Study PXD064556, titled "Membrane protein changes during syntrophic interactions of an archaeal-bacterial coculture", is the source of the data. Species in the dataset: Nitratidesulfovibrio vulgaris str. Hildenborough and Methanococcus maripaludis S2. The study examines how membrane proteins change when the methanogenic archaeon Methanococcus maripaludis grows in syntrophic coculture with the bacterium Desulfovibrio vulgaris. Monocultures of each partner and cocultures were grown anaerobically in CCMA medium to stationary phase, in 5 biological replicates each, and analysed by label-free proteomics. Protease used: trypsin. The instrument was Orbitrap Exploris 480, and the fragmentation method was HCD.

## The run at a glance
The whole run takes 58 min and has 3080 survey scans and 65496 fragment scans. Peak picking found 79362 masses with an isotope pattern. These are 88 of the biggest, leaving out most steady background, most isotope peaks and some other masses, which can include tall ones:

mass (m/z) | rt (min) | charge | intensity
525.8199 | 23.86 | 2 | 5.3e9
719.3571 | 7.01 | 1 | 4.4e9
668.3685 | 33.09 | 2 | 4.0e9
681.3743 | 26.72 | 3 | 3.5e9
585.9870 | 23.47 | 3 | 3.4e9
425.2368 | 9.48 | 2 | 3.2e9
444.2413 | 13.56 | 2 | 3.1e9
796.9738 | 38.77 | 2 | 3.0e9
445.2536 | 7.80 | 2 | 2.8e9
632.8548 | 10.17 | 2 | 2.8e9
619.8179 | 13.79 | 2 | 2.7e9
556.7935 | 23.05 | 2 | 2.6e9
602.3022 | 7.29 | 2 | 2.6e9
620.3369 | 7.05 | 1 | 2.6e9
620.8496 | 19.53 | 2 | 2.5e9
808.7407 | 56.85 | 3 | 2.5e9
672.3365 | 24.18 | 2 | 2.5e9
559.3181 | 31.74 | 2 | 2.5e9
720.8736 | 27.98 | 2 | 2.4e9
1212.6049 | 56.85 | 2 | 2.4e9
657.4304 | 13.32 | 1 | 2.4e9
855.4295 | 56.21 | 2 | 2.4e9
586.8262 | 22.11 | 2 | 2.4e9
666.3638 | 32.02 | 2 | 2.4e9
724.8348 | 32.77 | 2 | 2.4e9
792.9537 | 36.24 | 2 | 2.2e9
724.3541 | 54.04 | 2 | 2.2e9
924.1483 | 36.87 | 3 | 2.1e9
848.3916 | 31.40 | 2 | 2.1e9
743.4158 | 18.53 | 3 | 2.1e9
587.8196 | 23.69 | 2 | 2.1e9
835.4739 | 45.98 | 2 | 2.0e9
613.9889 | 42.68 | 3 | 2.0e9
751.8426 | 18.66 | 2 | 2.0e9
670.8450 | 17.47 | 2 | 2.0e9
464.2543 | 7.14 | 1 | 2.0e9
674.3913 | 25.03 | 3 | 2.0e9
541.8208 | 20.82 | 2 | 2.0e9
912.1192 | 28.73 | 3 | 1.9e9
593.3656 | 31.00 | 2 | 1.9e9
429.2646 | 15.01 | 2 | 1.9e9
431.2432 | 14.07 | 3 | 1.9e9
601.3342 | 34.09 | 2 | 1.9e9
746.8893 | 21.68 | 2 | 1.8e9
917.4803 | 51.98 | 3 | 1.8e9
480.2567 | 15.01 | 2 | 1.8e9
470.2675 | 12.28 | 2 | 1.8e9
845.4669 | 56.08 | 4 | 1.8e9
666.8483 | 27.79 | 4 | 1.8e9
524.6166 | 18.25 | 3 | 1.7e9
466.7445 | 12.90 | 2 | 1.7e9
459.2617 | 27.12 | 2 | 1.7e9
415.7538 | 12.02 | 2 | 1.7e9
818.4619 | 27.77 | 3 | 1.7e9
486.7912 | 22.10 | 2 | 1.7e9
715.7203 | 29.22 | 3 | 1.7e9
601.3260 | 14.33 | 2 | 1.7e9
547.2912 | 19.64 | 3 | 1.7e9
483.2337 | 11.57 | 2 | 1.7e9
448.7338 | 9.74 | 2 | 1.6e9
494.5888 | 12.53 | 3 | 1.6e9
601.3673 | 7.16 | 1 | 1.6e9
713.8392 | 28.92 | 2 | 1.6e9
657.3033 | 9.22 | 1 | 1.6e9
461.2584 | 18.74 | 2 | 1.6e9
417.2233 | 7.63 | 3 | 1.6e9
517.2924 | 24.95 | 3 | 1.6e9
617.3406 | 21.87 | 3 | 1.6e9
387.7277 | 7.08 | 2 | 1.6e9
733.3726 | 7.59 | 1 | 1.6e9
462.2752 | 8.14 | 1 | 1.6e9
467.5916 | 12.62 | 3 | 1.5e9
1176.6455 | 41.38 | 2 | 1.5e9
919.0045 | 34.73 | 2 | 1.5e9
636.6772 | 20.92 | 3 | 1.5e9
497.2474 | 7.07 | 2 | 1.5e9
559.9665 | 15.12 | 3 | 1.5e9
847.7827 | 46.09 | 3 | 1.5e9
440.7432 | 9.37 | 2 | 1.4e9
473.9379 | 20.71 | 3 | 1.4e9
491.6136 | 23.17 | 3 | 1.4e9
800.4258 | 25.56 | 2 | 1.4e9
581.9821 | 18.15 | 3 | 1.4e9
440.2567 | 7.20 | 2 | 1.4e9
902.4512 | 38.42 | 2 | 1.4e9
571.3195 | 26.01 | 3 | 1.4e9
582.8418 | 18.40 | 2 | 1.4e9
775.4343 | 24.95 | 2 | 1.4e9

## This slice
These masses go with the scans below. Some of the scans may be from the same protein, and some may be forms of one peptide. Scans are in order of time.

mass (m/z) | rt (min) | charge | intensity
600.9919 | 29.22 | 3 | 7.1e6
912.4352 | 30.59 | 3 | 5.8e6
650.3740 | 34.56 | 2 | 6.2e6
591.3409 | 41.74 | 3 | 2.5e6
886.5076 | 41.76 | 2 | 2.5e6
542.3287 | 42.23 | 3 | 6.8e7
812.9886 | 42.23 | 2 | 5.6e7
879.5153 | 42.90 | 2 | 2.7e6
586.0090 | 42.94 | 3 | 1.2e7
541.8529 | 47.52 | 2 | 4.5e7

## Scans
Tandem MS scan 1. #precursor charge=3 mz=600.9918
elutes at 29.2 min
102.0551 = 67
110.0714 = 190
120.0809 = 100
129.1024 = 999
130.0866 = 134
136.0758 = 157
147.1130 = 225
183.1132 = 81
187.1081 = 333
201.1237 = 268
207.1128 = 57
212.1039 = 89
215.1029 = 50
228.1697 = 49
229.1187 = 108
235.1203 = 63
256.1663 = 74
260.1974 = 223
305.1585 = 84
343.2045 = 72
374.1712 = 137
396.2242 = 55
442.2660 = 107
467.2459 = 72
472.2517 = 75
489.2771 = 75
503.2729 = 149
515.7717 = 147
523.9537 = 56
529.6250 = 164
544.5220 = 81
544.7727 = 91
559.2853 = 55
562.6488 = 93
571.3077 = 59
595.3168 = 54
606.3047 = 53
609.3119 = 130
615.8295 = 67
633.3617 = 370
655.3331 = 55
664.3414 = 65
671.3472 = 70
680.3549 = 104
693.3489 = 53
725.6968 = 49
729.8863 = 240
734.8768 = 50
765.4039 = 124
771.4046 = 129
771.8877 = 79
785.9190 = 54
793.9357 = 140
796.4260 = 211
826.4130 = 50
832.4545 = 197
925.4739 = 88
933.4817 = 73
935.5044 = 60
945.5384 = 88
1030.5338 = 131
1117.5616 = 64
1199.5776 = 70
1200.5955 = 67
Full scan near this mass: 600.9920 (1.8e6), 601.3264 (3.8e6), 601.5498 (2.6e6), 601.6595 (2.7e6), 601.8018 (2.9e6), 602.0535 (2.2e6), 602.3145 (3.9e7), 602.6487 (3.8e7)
Likeliest peptide: DVKVEISPHYPFEIK
Confidence: very high
Assigned peaks: y1-H2O+ (129.1024) | y5+ (633.3617) | a2+ (187.1081) | internal-IS (201.1237) | y12++ (729.8863) | y1+ (147.1130) | y2+ (260.1974) | y6+ (796.4260) | imm. H (110.0714) | y13+++ (529.6250) | imm. Y (136.0758) | b9++ (503.2729) | y8++ (515.7717) | y13++ (793.9357) | internal-PFE (374.1712) | y1-NH3+ (130.0866) | y8+ (1030.5338) | b4+ (442.2660) | y11++ (680.3549) | imm. F (120.0809) | y14+++ (562.6488) | internal-IS-H2O (183.1132) | y7+ (933.4817) | y7++ (467.2459) | y11-H2O++ (671.3472) | imm. E (102.0551) | y10++ (615.8295) | y9+ (1117.5616) | internal-PH (235.1203) | b5+ (571.3077) | y9++ (559.2853) | p-NH3+++ (595.3168) | b2+ (215.1029) | internal-VK (228.1697)
Probably mixed in: EVPNFYNAKEEFGIGVHEAPR [z=4] - b2+ (229.1187) | y4+ (472.2517) | y5+ (609.3119) | y7+ (765.4039) | y9+ (935.5044)

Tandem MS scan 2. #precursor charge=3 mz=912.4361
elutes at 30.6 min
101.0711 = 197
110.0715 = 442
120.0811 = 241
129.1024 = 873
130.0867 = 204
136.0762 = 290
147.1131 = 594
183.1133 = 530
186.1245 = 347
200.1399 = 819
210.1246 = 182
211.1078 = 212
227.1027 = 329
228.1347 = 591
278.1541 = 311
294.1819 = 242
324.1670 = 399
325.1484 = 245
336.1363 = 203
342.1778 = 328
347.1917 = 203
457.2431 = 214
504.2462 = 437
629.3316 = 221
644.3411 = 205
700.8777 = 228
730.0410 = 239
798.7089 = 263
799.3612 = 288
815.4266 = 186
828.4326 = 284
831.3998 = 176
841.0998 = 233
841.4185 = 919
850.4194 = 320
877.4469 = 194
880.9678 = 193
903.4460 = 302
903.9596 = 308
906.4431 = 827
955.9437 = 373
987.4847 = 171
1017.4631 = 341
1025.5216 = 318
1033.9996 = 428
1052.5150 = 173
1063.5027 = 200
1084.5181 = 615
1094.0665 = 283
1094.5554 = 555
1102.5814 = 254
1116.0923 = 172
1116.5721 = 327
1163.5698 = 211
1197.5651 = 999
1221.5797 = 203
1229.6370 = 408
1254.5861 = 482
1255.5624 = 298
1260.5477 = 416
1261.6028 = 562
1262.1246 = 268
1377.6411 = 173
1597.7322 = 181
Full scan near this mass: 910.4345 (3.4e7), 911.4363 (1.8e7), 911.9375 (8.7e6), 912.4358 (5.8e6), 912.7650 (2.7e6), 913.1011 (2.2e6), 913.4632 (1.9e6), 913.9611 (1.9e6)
Likeliest peptide: QVNPETGVAEISHLNEGESDTAYFK
Confidence: very high
Assigned peaks: y22++ (1197.5651) | y1-H2O+ (129.1024) | p-H2O+++ (906.4431) | a2+ (200.1399) | y20++ (1084.5181) | y1+ (147.1131) | b2+ (228.1347) | y23++ (1254.5861) | imm. H (110.0715) | y19++ (1033.9996) | y11+ (1260.5477) | b3-H2O+ (324.1670) | y17++ (955.9437) | y9+ (1017.4631) | internal-PE (227.1027) | b3+ (342.1778) | imm. Y (136.0762) | y14++ (799.3612) | y22+++ (798.7089) | b3-NH3+ (325.1484) | y2+ (294.1819) | imm. F (120.0811) | y5+ (629.3316) | y3+ (457.2431) | b2-NH3+ (211.1078) | y1-NH3+ (130.0867) | b23++ (1221.5797) | a1+ (101.0711) | b2-H2O+ (210.1246) | y14+ (1597.7322) | y7+ (831.3998)

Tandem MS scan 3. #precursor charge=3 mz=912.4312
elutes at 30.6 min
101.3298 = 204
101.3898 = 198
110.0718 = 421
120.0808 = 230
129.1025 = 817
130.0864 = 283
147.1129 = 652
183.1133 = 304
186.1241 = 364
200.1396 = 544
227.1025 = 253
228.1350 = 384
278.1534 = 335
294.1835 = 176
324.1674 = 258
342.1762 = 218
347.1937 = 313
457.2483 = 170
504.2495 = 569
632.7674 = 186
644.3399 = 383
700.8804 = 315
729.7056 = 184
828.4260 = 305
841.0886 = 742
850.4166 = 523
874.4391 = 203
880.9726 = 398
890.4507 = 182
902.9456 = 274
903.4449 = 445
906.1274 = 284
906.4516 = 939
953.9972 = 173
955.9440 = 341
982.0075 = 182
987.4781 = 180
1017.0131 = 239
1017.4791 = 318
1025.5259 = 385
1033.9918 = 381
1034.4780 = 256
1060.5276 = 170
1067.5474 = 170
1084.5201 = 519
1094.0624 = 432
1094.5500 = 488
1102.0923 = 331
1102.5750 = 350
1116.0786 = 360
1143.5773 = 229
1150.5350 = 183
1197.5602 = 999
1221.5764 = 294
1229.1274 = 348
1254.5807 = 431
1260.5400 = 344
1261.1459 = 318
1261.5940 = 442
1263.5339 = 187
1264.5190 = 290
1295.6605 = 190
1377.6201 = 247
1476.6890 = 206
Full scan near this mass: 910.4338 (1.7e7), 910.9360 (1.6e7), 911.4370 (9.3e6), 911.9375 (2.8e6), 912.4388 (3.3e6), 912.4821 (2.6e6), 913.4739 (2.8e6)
Same precursor as scan 2 and at about the same time. Shared peaks include that scan's y2+, y3+, y11+, y17++, y19++, y20++, y22++ and y23++.
Likeliest peptide: QVNPETGVAEISHLNEGESDTAYFK
Confidence: high
Assigned peaks: y22++ (1197.5602) | y1-H2O+ (129.1025) | y1+ (147.1129) | a2+ (200.1396) | y20++ (1084.5201) | y23++ (1254.5807) | imm. H (110.0718) | b2+ (228.1350) | y19++ (1033.9918) | y11+ (1260.5400) | y17++ (955.9440) | y1-NH3+ (130.0864) | b3-H2O+ (324.1674) | imm. F (120.0808) | b3+ (342.1762) | b19-H2O++ (987.4781) | y2+ (294.1835) | y3+ (457.2483)

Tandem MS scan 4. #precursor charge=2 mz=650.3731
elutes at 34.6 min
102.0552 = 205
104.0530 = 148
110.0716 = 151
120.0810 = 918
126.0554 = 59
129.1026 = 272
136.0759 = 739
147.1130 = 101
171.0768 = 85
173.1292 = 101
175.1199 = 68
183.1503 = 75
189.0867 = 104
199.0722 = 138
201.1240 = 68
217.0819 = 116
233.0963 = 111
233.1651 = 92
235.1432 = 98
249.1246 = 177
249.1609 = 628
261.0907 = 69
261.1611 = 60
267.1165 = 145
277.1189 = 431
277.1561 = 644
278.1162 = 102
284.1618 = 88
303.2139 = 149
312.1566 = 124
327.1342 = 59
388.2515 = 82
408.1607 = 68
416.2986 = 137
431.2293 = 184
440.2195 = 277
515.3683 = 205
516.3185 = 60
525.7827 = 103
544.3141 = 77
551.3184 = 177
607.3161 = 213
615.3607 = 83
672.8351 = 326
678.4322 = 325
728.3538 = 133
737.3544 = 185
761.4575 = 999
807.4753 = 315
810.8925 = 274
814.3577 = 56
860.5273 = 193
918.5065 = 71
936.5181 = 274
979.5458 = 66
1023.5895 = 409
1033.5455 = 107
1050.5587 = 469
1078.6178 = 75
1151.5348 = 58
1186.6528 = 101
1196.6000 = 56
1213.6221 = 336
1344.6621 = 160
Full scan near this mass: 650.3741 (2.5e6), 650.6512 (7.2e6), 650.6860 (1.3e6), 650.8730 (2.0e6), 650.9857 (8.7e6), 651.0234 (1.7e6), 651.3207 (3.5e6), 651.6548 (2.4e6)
Likeliest peptide: IYYVPIYGIAK
Confidence: very high
Assigned peaks: y7+ (761.4575) | imm. Y (136.0759) | b2+ (277.1561) | a2+ (249.1609) | y9+ (1023.5895) | b3+ (440.2195) | y1-H2O+ (129.1026) | y8+ (860.5273) | internal-PIYG (431.2293) | y5+ (551.3184) | y10+ (1186.6528) | y1+ (147.1130) | internal-PIYGI (544.3141) | y2-NH3+ (201.1240)
Probably mixed in: ESIFEMYNEEYVIRK [z=3] - b2+ (217.0819) | y2+ (303.2139) | y3+ (416.2986) | y4+ (515.3683) | y5+ (678.4322) | y6+ (807.4753) | y7+ (936.5181) | y8+ (1050.5587) | y9+ (1213.6221) | y10+ (1344.6621)

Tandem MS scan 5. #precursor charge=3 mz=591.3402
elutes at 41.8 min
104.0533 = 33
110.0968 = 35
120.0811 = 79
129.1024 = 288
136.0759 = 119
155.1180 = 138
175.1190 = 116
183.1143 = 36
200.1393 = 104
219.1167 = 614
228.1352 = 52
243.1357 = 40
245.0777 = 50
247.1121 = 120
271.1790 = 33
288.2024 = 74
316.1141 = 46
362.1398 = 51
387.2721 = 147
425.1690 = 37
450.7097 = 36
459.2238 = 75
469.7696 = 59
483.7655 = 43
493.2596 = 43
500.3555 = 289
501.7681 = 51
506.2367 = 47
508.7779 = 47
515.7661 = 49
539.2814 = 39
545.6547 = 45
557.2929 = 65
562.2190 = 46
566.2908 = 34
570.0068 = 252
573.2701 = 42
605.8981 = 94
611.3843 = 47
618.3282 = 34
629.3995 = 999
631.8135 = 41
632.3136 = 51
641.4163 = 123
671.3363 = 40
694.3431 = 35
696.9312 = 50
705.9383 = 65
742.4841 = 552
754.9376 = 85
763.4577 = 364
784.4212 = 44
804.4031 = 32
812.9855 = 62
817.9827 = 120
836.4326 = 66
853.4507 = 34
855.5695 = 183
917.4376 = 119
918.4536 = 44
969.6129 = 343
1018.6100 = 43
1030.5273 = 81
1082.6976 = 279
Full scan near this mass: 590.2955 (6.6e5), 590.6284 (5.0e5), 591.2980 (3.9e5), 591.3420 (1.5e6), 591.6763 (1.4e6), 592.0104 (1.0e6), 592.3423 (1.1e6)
Likeliest peptide: M(ox)VDEAKLNLIEIVLR
Confidence: very high
Assigned peaks: y5+ (629.3995) | a2+ (219.1167) | y6+ (742.4841) | y13++ (763.4577) | y8+ (969.6129) | y4+ (500.3555) | y9+ (1082.6976) | p-CH4SO+++ (570.0068) | y7+ (855.5695) | y3+ (387.2721) | y11++ (641.4163) | b2+ (247.1121) | b8+ (917.4376) | y1+ (175.1190) | internal-AK (200.1393) | y10++ (605.8981) | y13-NH3++ (754.9376) | b9+ (1030.5273) | b8++ (459.2238) | y2+ (288.2024) | y12++ (705.9383) | y14++ (812.9855) | internal-LN (228.1352) | b3+ (362.1398) | internal-DE (245.0777) | y12-H2O++ (696.9312) | b9++ (515.7661) | y5-H2O+ (611.3843) | internal-DEA (316.1141) | b5+ (562.2190) | internal-IE (243.1357) | b8-NH3++ (450.7097) | b2-CH4SO+ (183.1143) | imm. M (104.0533) | y2-NH3+ (271.1790)

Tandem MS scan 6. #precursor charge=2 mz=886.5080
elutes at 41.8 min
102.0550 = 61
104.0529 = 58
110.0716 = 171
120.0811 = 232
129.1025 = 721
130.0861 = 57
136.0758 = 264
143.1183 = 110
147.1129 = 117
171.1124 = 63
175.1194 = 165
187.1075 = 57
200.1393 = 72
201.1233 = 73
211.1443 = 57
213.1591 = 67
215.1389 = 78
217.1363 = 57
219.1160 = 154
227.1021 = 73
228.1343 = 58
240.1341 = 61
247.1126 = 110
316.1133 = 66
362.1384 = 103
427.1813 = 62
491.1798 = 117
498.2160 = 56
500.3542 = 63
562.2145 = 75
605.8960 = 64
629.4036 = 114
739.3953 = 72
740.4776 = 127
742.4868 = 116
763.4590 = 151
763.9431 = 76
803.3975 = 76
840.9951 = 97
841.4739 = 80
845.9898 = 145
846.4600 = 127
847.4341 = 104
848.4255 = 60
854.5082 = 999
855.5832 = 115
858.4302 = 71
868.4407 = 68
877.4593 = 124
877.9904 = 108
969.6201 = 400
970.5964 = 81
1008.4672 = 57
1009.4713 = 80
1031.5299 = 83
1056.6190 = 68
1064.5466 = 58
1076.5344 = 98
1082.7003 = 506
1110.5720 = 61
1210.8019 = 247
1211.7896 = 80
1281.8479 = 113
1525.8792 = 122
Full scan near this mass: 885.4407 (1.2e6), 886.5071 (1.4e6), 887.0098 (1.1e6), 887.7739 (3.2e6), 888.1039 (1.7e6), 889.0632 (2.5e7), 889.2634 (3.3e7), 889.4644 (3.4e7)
Same neutral mass as scan 5, at another charge and at about the same time. Shared peaks include scan 5's y4+, y5+, y6+, y7+, y8+, y9+, y10++ and y13++.
Likeliest peptide: M(ox)VDEAKLNLIEIVLR
Confidence: very high
Assigned peaks: p-CH4SO++ (854.5082) | y9+ (1082.7003) | y8+ (969.6201) | y10+ (1210.8019) | y1+ (175.1194) | a2+ (219.1160) | y13++ (763.4590) | y13+ (1525.8792) | b4+ (491.1798) | y6+ (742.4868) | y7+ (855.5832) | y5+ (629.4036) | y11+ (1281.8479) | b2+ (247.1126) | p-NH3++ (877.9904) | b3+ (362.1384) | b7+ (803.3975) | b5+ (562.2145) | internal-DEA (316.1133) | y10++ (605.8960) | y4+ (500.3542) | imm. E (102.0550) | imm. M (104.0529)

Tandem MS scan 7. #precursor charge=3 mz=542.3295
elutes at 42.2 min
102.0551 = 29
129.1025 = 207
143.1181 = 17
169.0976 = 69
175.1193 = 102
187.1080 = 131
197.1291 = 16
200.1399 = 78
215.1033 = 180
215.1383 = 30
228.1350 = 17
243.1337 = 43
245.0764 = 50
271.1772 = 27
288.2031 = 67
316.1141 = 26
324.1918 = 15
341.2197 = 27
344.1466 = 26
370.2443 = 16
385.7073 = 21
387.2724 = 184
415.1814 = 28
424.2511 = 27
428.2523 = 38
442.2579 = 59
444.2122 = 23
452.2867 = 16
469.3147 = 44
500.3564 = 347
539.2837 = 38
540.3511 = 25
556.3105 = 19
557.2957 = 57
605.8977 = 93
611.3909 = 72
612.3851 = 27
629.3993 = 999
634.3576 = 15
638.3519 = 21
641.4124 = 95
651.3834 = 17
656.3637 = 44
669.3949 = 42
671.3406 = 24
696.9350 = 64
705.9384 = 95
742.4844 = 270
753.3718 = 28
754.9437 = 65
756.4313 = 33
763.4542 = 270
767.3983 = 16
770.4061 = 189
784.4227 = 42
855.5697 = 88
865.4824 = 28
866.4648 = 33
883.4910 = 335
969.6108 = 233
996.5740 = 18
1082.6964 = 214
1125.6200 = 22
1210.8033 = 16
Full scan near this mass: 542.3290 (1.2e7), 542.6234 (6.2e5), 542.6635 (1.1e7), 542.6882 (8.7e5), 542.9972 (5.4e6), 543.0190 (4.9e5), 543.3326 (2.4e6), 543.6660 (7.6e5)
Compared with scan 5, the neutral mass is about 147.03 Da lighter. Shared peaks include scan 5's y6+, y7+, y8+, y9+, y10++, y11++, y12++ and y13++. Shifted by that mass, divided by the ion's charge: scan 5's b3+ to 215.1033 (b2+ here), b5+ to 415.1814 (b4+ here), b8+ to 770.4061 (b7+ here), b8++ to 385.7073 (b7++ here), b9+ to 883.4910 (b8+ here).
Likeliest peptide: VDEAKLNLIEIVLR
Confidence: very high
Assigned peaks: y5+ (629.3993) | y4+ (500.3564) | b8+ (883.4910) | y13++ (763.4542) | y6+ (742.4844) | y8+ (969.6108) | y9+ (1082.6964) | b7+ (770.4061) | y3+ (387.2724) | b2+ (215.1033) | a2+ (187.1080) | y1+ (175.1193) | y11++ (641.4124) | y12++ (705.9384) | y10++ (605.8977) | y7+ (855.5697) | internal-AK (200.1399) | y5-H2O+ (611.3909) | y2+ (288.2031) | y13-NH3++ (754.9437) | y12-H2O++ (696.9350) | internal-DE (245.0764) | internal-KLNL (469.3147) | b6+ (656.3637) | internal-IE (243.1337) | b12++ (669.3949) | b8-NH3+ (866.4648) | internal-IE-CO (215.1383) | imm. E (102.0551) | b8-H2O+ (865.4824) | b4+ (415.1814) | internal-LNL (341.2197) | y2-NH3+ (271.1772) | b3+ (344.1466) | internal-DEA (316.1141) | internal-DEAK (444.2122) | b10+ (1125.6200) | b6-H2O+ (638.3519) | b7++ (385.7073) | b9+ (996.5740) | internal-LN (228.1350) | y3-NH3+ (370.2443)

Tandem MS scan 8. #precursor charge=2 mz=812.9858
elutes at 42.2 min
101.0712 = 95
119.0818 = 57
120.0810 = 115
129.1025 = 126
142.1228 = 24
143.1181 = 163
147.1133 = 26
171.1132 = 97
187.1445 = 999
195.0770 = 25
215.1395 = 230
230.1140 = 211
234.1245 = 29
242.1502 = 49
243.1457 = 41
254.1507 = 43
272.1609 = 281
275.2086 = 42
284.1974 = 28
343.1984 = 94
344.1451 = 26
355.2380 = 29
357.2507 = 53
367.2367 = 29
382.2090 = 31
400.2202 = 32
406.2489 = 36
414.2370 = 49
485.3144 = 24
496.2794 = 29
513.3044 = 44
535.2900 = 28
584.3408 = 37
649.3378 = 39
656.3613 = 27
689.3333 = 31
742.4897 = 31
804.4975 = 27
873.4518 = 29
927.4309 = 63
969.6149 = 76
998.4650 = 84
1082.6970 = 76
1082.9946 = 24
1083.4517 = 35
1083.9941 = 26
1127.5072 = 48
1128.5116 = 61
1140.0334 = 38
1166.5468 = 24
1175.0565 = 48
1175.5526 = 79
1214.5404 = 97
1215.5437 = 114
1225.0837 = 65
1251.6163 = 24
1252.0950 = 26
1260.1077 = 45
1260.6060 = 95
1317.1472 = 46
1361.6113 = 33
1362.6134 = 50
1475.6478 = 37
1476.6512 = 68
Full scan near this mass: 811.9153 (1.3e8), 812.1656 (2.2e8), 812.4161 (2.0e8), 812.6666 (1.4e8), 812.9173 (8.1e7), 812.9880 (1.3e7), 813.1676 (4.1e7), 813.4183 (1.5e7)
The same neutral mass as scan 7, at another charge and at about the same time. Shared peaks include scan 7's b3+, b6+, y6+, y8+ and y9+.
Likeliest peptide: VDEAKLNLIEIVLR
Confidence: high
Assigned peaks: y9+ (1082.6970) | y8+ (969.6149) | y6+ (742.4897) | b6+ (656.3613) | b3+ (344.1451) | y8++ (485.3144)
Probably mixed in: TLGITQLAVAINKMDTVNFSEADYNEMKK [z=4] - y1+ (147.1133) | b2+ (215.1395) | b3+ (272.1609) | y2+ (275.2086) | y3+ (406.2489) | y4+ (535.2900) | y5+ (649.3378) | y7+ (927.4309) | y8+ (998.4650) | y9+ (1127.5072) | y10+ (1214.5404) | y11+ (1361.6113) | y12+ (1475.6478)

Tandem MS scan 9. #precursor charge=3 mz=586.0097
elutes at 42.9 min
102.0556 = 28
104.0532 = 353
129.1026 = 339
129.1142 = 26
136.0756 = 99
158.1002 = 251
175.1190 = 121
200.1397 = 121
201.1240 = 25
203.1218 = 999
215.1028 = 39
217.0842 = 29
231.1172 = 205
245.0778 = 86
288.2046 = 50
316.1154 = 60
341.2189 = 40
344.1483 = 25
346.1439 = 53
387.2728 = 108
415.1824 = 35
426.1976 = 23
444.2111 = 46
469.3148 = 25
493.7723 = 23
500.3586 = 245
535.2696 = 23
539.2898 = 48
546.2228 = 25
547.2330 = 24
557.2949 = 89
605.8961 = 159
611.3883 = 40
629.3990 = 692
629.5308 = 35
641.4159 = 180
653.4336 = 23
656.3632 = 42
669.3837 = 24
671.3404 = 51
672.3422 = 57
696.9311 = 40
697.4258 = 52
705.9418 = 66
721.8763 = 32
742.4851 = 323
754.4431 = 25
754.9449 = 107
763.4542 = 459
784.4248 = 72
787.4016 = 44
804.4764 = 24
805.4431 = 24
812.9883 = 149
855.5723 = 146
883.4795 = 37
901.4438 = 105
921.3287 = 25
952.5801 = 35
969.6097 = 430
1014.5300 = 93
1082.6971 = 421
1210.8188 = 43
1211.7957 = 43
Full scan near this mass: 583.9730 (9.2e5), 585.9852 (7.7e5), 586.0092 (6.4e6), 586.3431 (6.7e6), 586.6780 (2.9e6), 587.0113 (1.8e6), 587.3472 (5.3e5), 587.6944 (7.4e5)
Against scan 5, this peptide measures about 15.99 Da lighter. Recurring here: that scan's y7+, y8+, y9+, y10++, y11++, y12++, y13++ and y14++. Moved by the same mass: that scan's b2+ to 231.1172, b3+ to 346.1439, b5+ to 546.2228, b8+ to 901.4438, b9+ to 1014.5300.
Likeliest peptide: MVDEAKLNLIEIVLR
Confidence: very high
Assigned peaks: a2+ (203.1218) | y5+ (629.3990) | y13++ (763.4542) | y8+ (969.6097) | y9+ (1082.6971) | imm. M (104.0532) | y6+ (742.4851) | y4+ (500.3586) | b2+ (231.1172) | y11++ (641.4159) | y10++ (605.8961) | y14++ (812.9883) | y7+ (855.5723) | y1+ (175.1190) | internal-AK (200.1397) | y3+ (387.2728) | y13-NH3++ (754.9449) | b8+ (901.4438) | b9+ (1014.5300) | internal-DE (245.0778) | y12++ (705.9418) | internal-DEA (316.1154) | b3+ (346.1439) | y12-NH3++ (697.4258) | y2+ (288.2046) | internal-DEAK (444.2111) | b7+ (787.4016) | y12-H2O++ (696.9311) | y5-H2O+ (611.3883) | internal-LNL (341.2189) | internal-VD (215.1028) | internal-VDEA (415.1824) | y8-NH3+ (952.5801) | internal-DE-CO (217.0842) | imm. E (102.0556) | imm. R (129.1142) | y13-H2O++ (754.4431) | internal-VDE (344.1483) | internal-KLNL (469.3148) | b5+ (546.2228) | y14-NH3++ (804.4764)

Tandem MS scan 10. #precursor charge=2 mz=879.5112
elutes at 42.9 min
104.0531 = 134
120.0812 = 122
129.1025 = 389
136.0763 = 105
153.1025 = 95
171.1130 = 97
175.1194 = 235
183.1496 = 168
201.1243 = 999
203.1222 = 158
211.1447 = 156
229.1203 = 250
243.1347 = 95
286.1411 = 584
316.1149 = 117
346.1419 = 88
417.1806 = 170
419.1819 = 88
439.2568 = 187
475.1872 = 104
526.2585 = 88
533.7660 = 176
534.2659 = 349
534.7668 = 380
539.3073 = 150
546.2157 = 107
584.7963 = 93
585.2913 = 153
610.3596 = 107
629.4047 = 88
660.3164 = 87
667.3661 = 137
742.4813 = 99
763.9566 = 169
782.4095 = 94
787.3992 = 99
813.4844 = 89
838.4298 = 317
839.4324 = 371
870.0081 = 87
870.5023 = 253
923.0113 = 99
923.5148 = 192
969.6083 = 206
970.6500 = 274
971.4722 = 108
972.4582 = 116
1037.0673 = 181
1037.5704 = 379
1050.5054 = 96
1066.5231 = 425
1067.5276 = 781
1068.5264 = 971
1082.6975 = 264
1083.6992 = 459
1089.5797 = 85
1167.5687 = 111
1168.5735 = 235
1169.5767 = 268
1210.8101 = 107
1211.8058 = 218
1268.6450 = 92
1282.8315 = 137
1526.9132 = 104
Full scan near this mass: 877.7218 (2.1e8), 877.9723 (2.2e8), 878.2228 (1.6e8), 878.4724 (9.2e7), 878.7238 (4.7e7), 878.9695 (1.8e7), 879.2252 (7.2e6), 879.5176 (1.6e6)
Likeliest peptide: MVDEAKLNLIEIVLR as its M+2 isotope
Confidence: high
Assigned peaks: y9+ isotope (1083.6992) | y9+ (1082.6975) | p-NH3++ isotope (870.5023) | y1+ (175.1194) | y10+ isotope (1211.8058) | y8+ (969.6083) | a2+ (203.1222) | imm. M (104.0531) | y10+ (1210.8101) | b5+ (546.2157) | b4+ (475.1872) | y6+ (742.4813) | b7+ (787.3992) | b3+ (346.1419) | y5+ (629.4047) | p-NH3++ (870.0081)

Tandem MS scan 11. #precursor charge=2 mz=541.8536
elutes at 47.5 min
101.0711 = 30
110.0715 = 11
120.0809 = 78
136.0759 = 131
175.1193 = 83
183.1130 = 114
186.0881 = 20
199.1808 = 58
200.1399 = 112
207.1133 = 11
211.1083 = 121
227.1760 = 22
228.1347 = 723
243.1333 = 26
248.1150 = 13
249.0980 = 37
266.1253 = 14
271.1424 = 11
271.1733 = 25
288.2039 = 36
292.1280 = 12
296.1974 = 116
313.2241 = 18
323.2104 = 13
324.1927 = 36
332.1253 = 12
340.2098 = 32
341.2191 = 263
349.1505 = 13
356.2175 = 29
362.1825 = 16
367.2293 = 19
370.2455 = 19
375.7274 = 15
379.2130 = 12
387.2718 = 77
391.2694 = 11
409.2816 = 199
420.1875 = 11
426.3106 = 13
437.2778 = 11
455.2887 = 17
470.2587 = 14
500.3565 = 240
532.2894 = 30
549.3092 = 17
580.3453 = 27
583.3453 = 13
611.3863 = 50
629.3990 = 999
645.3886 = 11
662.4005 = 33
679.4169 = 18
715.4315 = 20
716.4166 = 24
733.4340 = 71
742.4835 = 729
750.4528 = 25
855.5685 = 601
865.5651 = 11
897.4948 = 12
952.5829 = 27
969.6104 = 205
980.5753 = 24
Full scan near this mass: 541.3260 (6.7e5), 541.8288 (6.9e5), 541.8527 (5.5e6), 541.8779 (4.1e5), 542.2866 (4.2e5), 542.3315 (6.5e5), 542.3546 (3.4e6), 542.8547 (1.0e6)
Against scan 7, this peptide measures about 542.27 Da lighter. Shared peaks include scan 7's y1+, y2+, y3+, y4+, y5+, y6+, y7+ and y8+. Moved by the same mass: scan 7's b7+ to 228.1347 (b2+ here), b8+ to 341.2191 (b3+ here), b10+ to 583.3453 (b5+ here).
Likeliest peptide: LNLIEIVLR
Confidence: very high
Assigned peaks: y5+ (629.3990) | y6+ (742.4835) | b2+ (228.1347) | y7+ (855.5685) | b3+ (341.2191) | y4+ (500.3565) | y8+ (969.6104) | b2-NH3+ (211.1083) | a2+ (200.1399) | y1+ (175.1193) | y3+ (387.2718) | internal-LI-CO (199.1808) | y5-H2O+ (611.3863) | y2+ (288.2039) | b3-NH3+ (324.1927) | internal-LIE (356.2175) | y8-NH3+ (952.5829) | internal-IE (243.1333) | y2-NH3+ (271.1733) | internal-LI (227.1760) | y3-NH3+ (370.2455) | a3+ (313.2241) | internal-IEIV (455.2887) | internal-NLIE (470.2587) | b3-H2O+ (323.2104) | b5+ (583.3453) | b4-NH3+ (437.2778)

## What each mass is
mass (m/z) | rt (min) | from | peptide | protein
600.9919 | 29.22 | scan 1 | DVKVEISPHYPFEIK | Uncharacterized protein (Q6LZJ1)
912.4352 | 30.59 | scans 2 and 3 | QVNPETGVAEISHLNEGESDTAYFK | Uncharacterized protein (Q6LZJ1)
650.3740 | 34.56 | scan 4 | IYYVPIYGIAK | Uncharacterized protein (Q6LZJ1)
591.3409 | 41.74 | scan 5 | M(ox)VDEAKLNLIEIVLR | vhuU
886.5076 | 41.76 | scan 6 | M(ox)VDEAKLNLIEIVLR | vhuU
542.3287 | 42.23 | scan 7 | VDEAKLNLIEIVLR | vhuU
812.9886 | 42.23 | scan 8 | VDEAKLNLIEIVLR | vhuU
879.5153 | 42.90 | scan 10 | MVDEAKLNLIEIVLR as its M+2 isotope | vhuU
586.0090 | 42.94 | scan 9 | MVDEAKLNLIEIVLR | vhuU
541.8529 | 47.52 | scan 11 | LNLIEIVLR | vhuU

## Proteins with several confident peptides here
- Scans 1, 2, 3 and 4: 3 peptides of Uncharacterized protein (MMP0636, Q6LZJ1). These scans cover residues 68-107 and 146-156 of its 410 residues.
- Scans 5, 6, 7, 8, 9, 10 and 11: 3 peptides of F420-non-reducing hydrogenase vhu subunit U (vhuU, P0C1V5). These scans cover residues 1-15 of its 44 residues.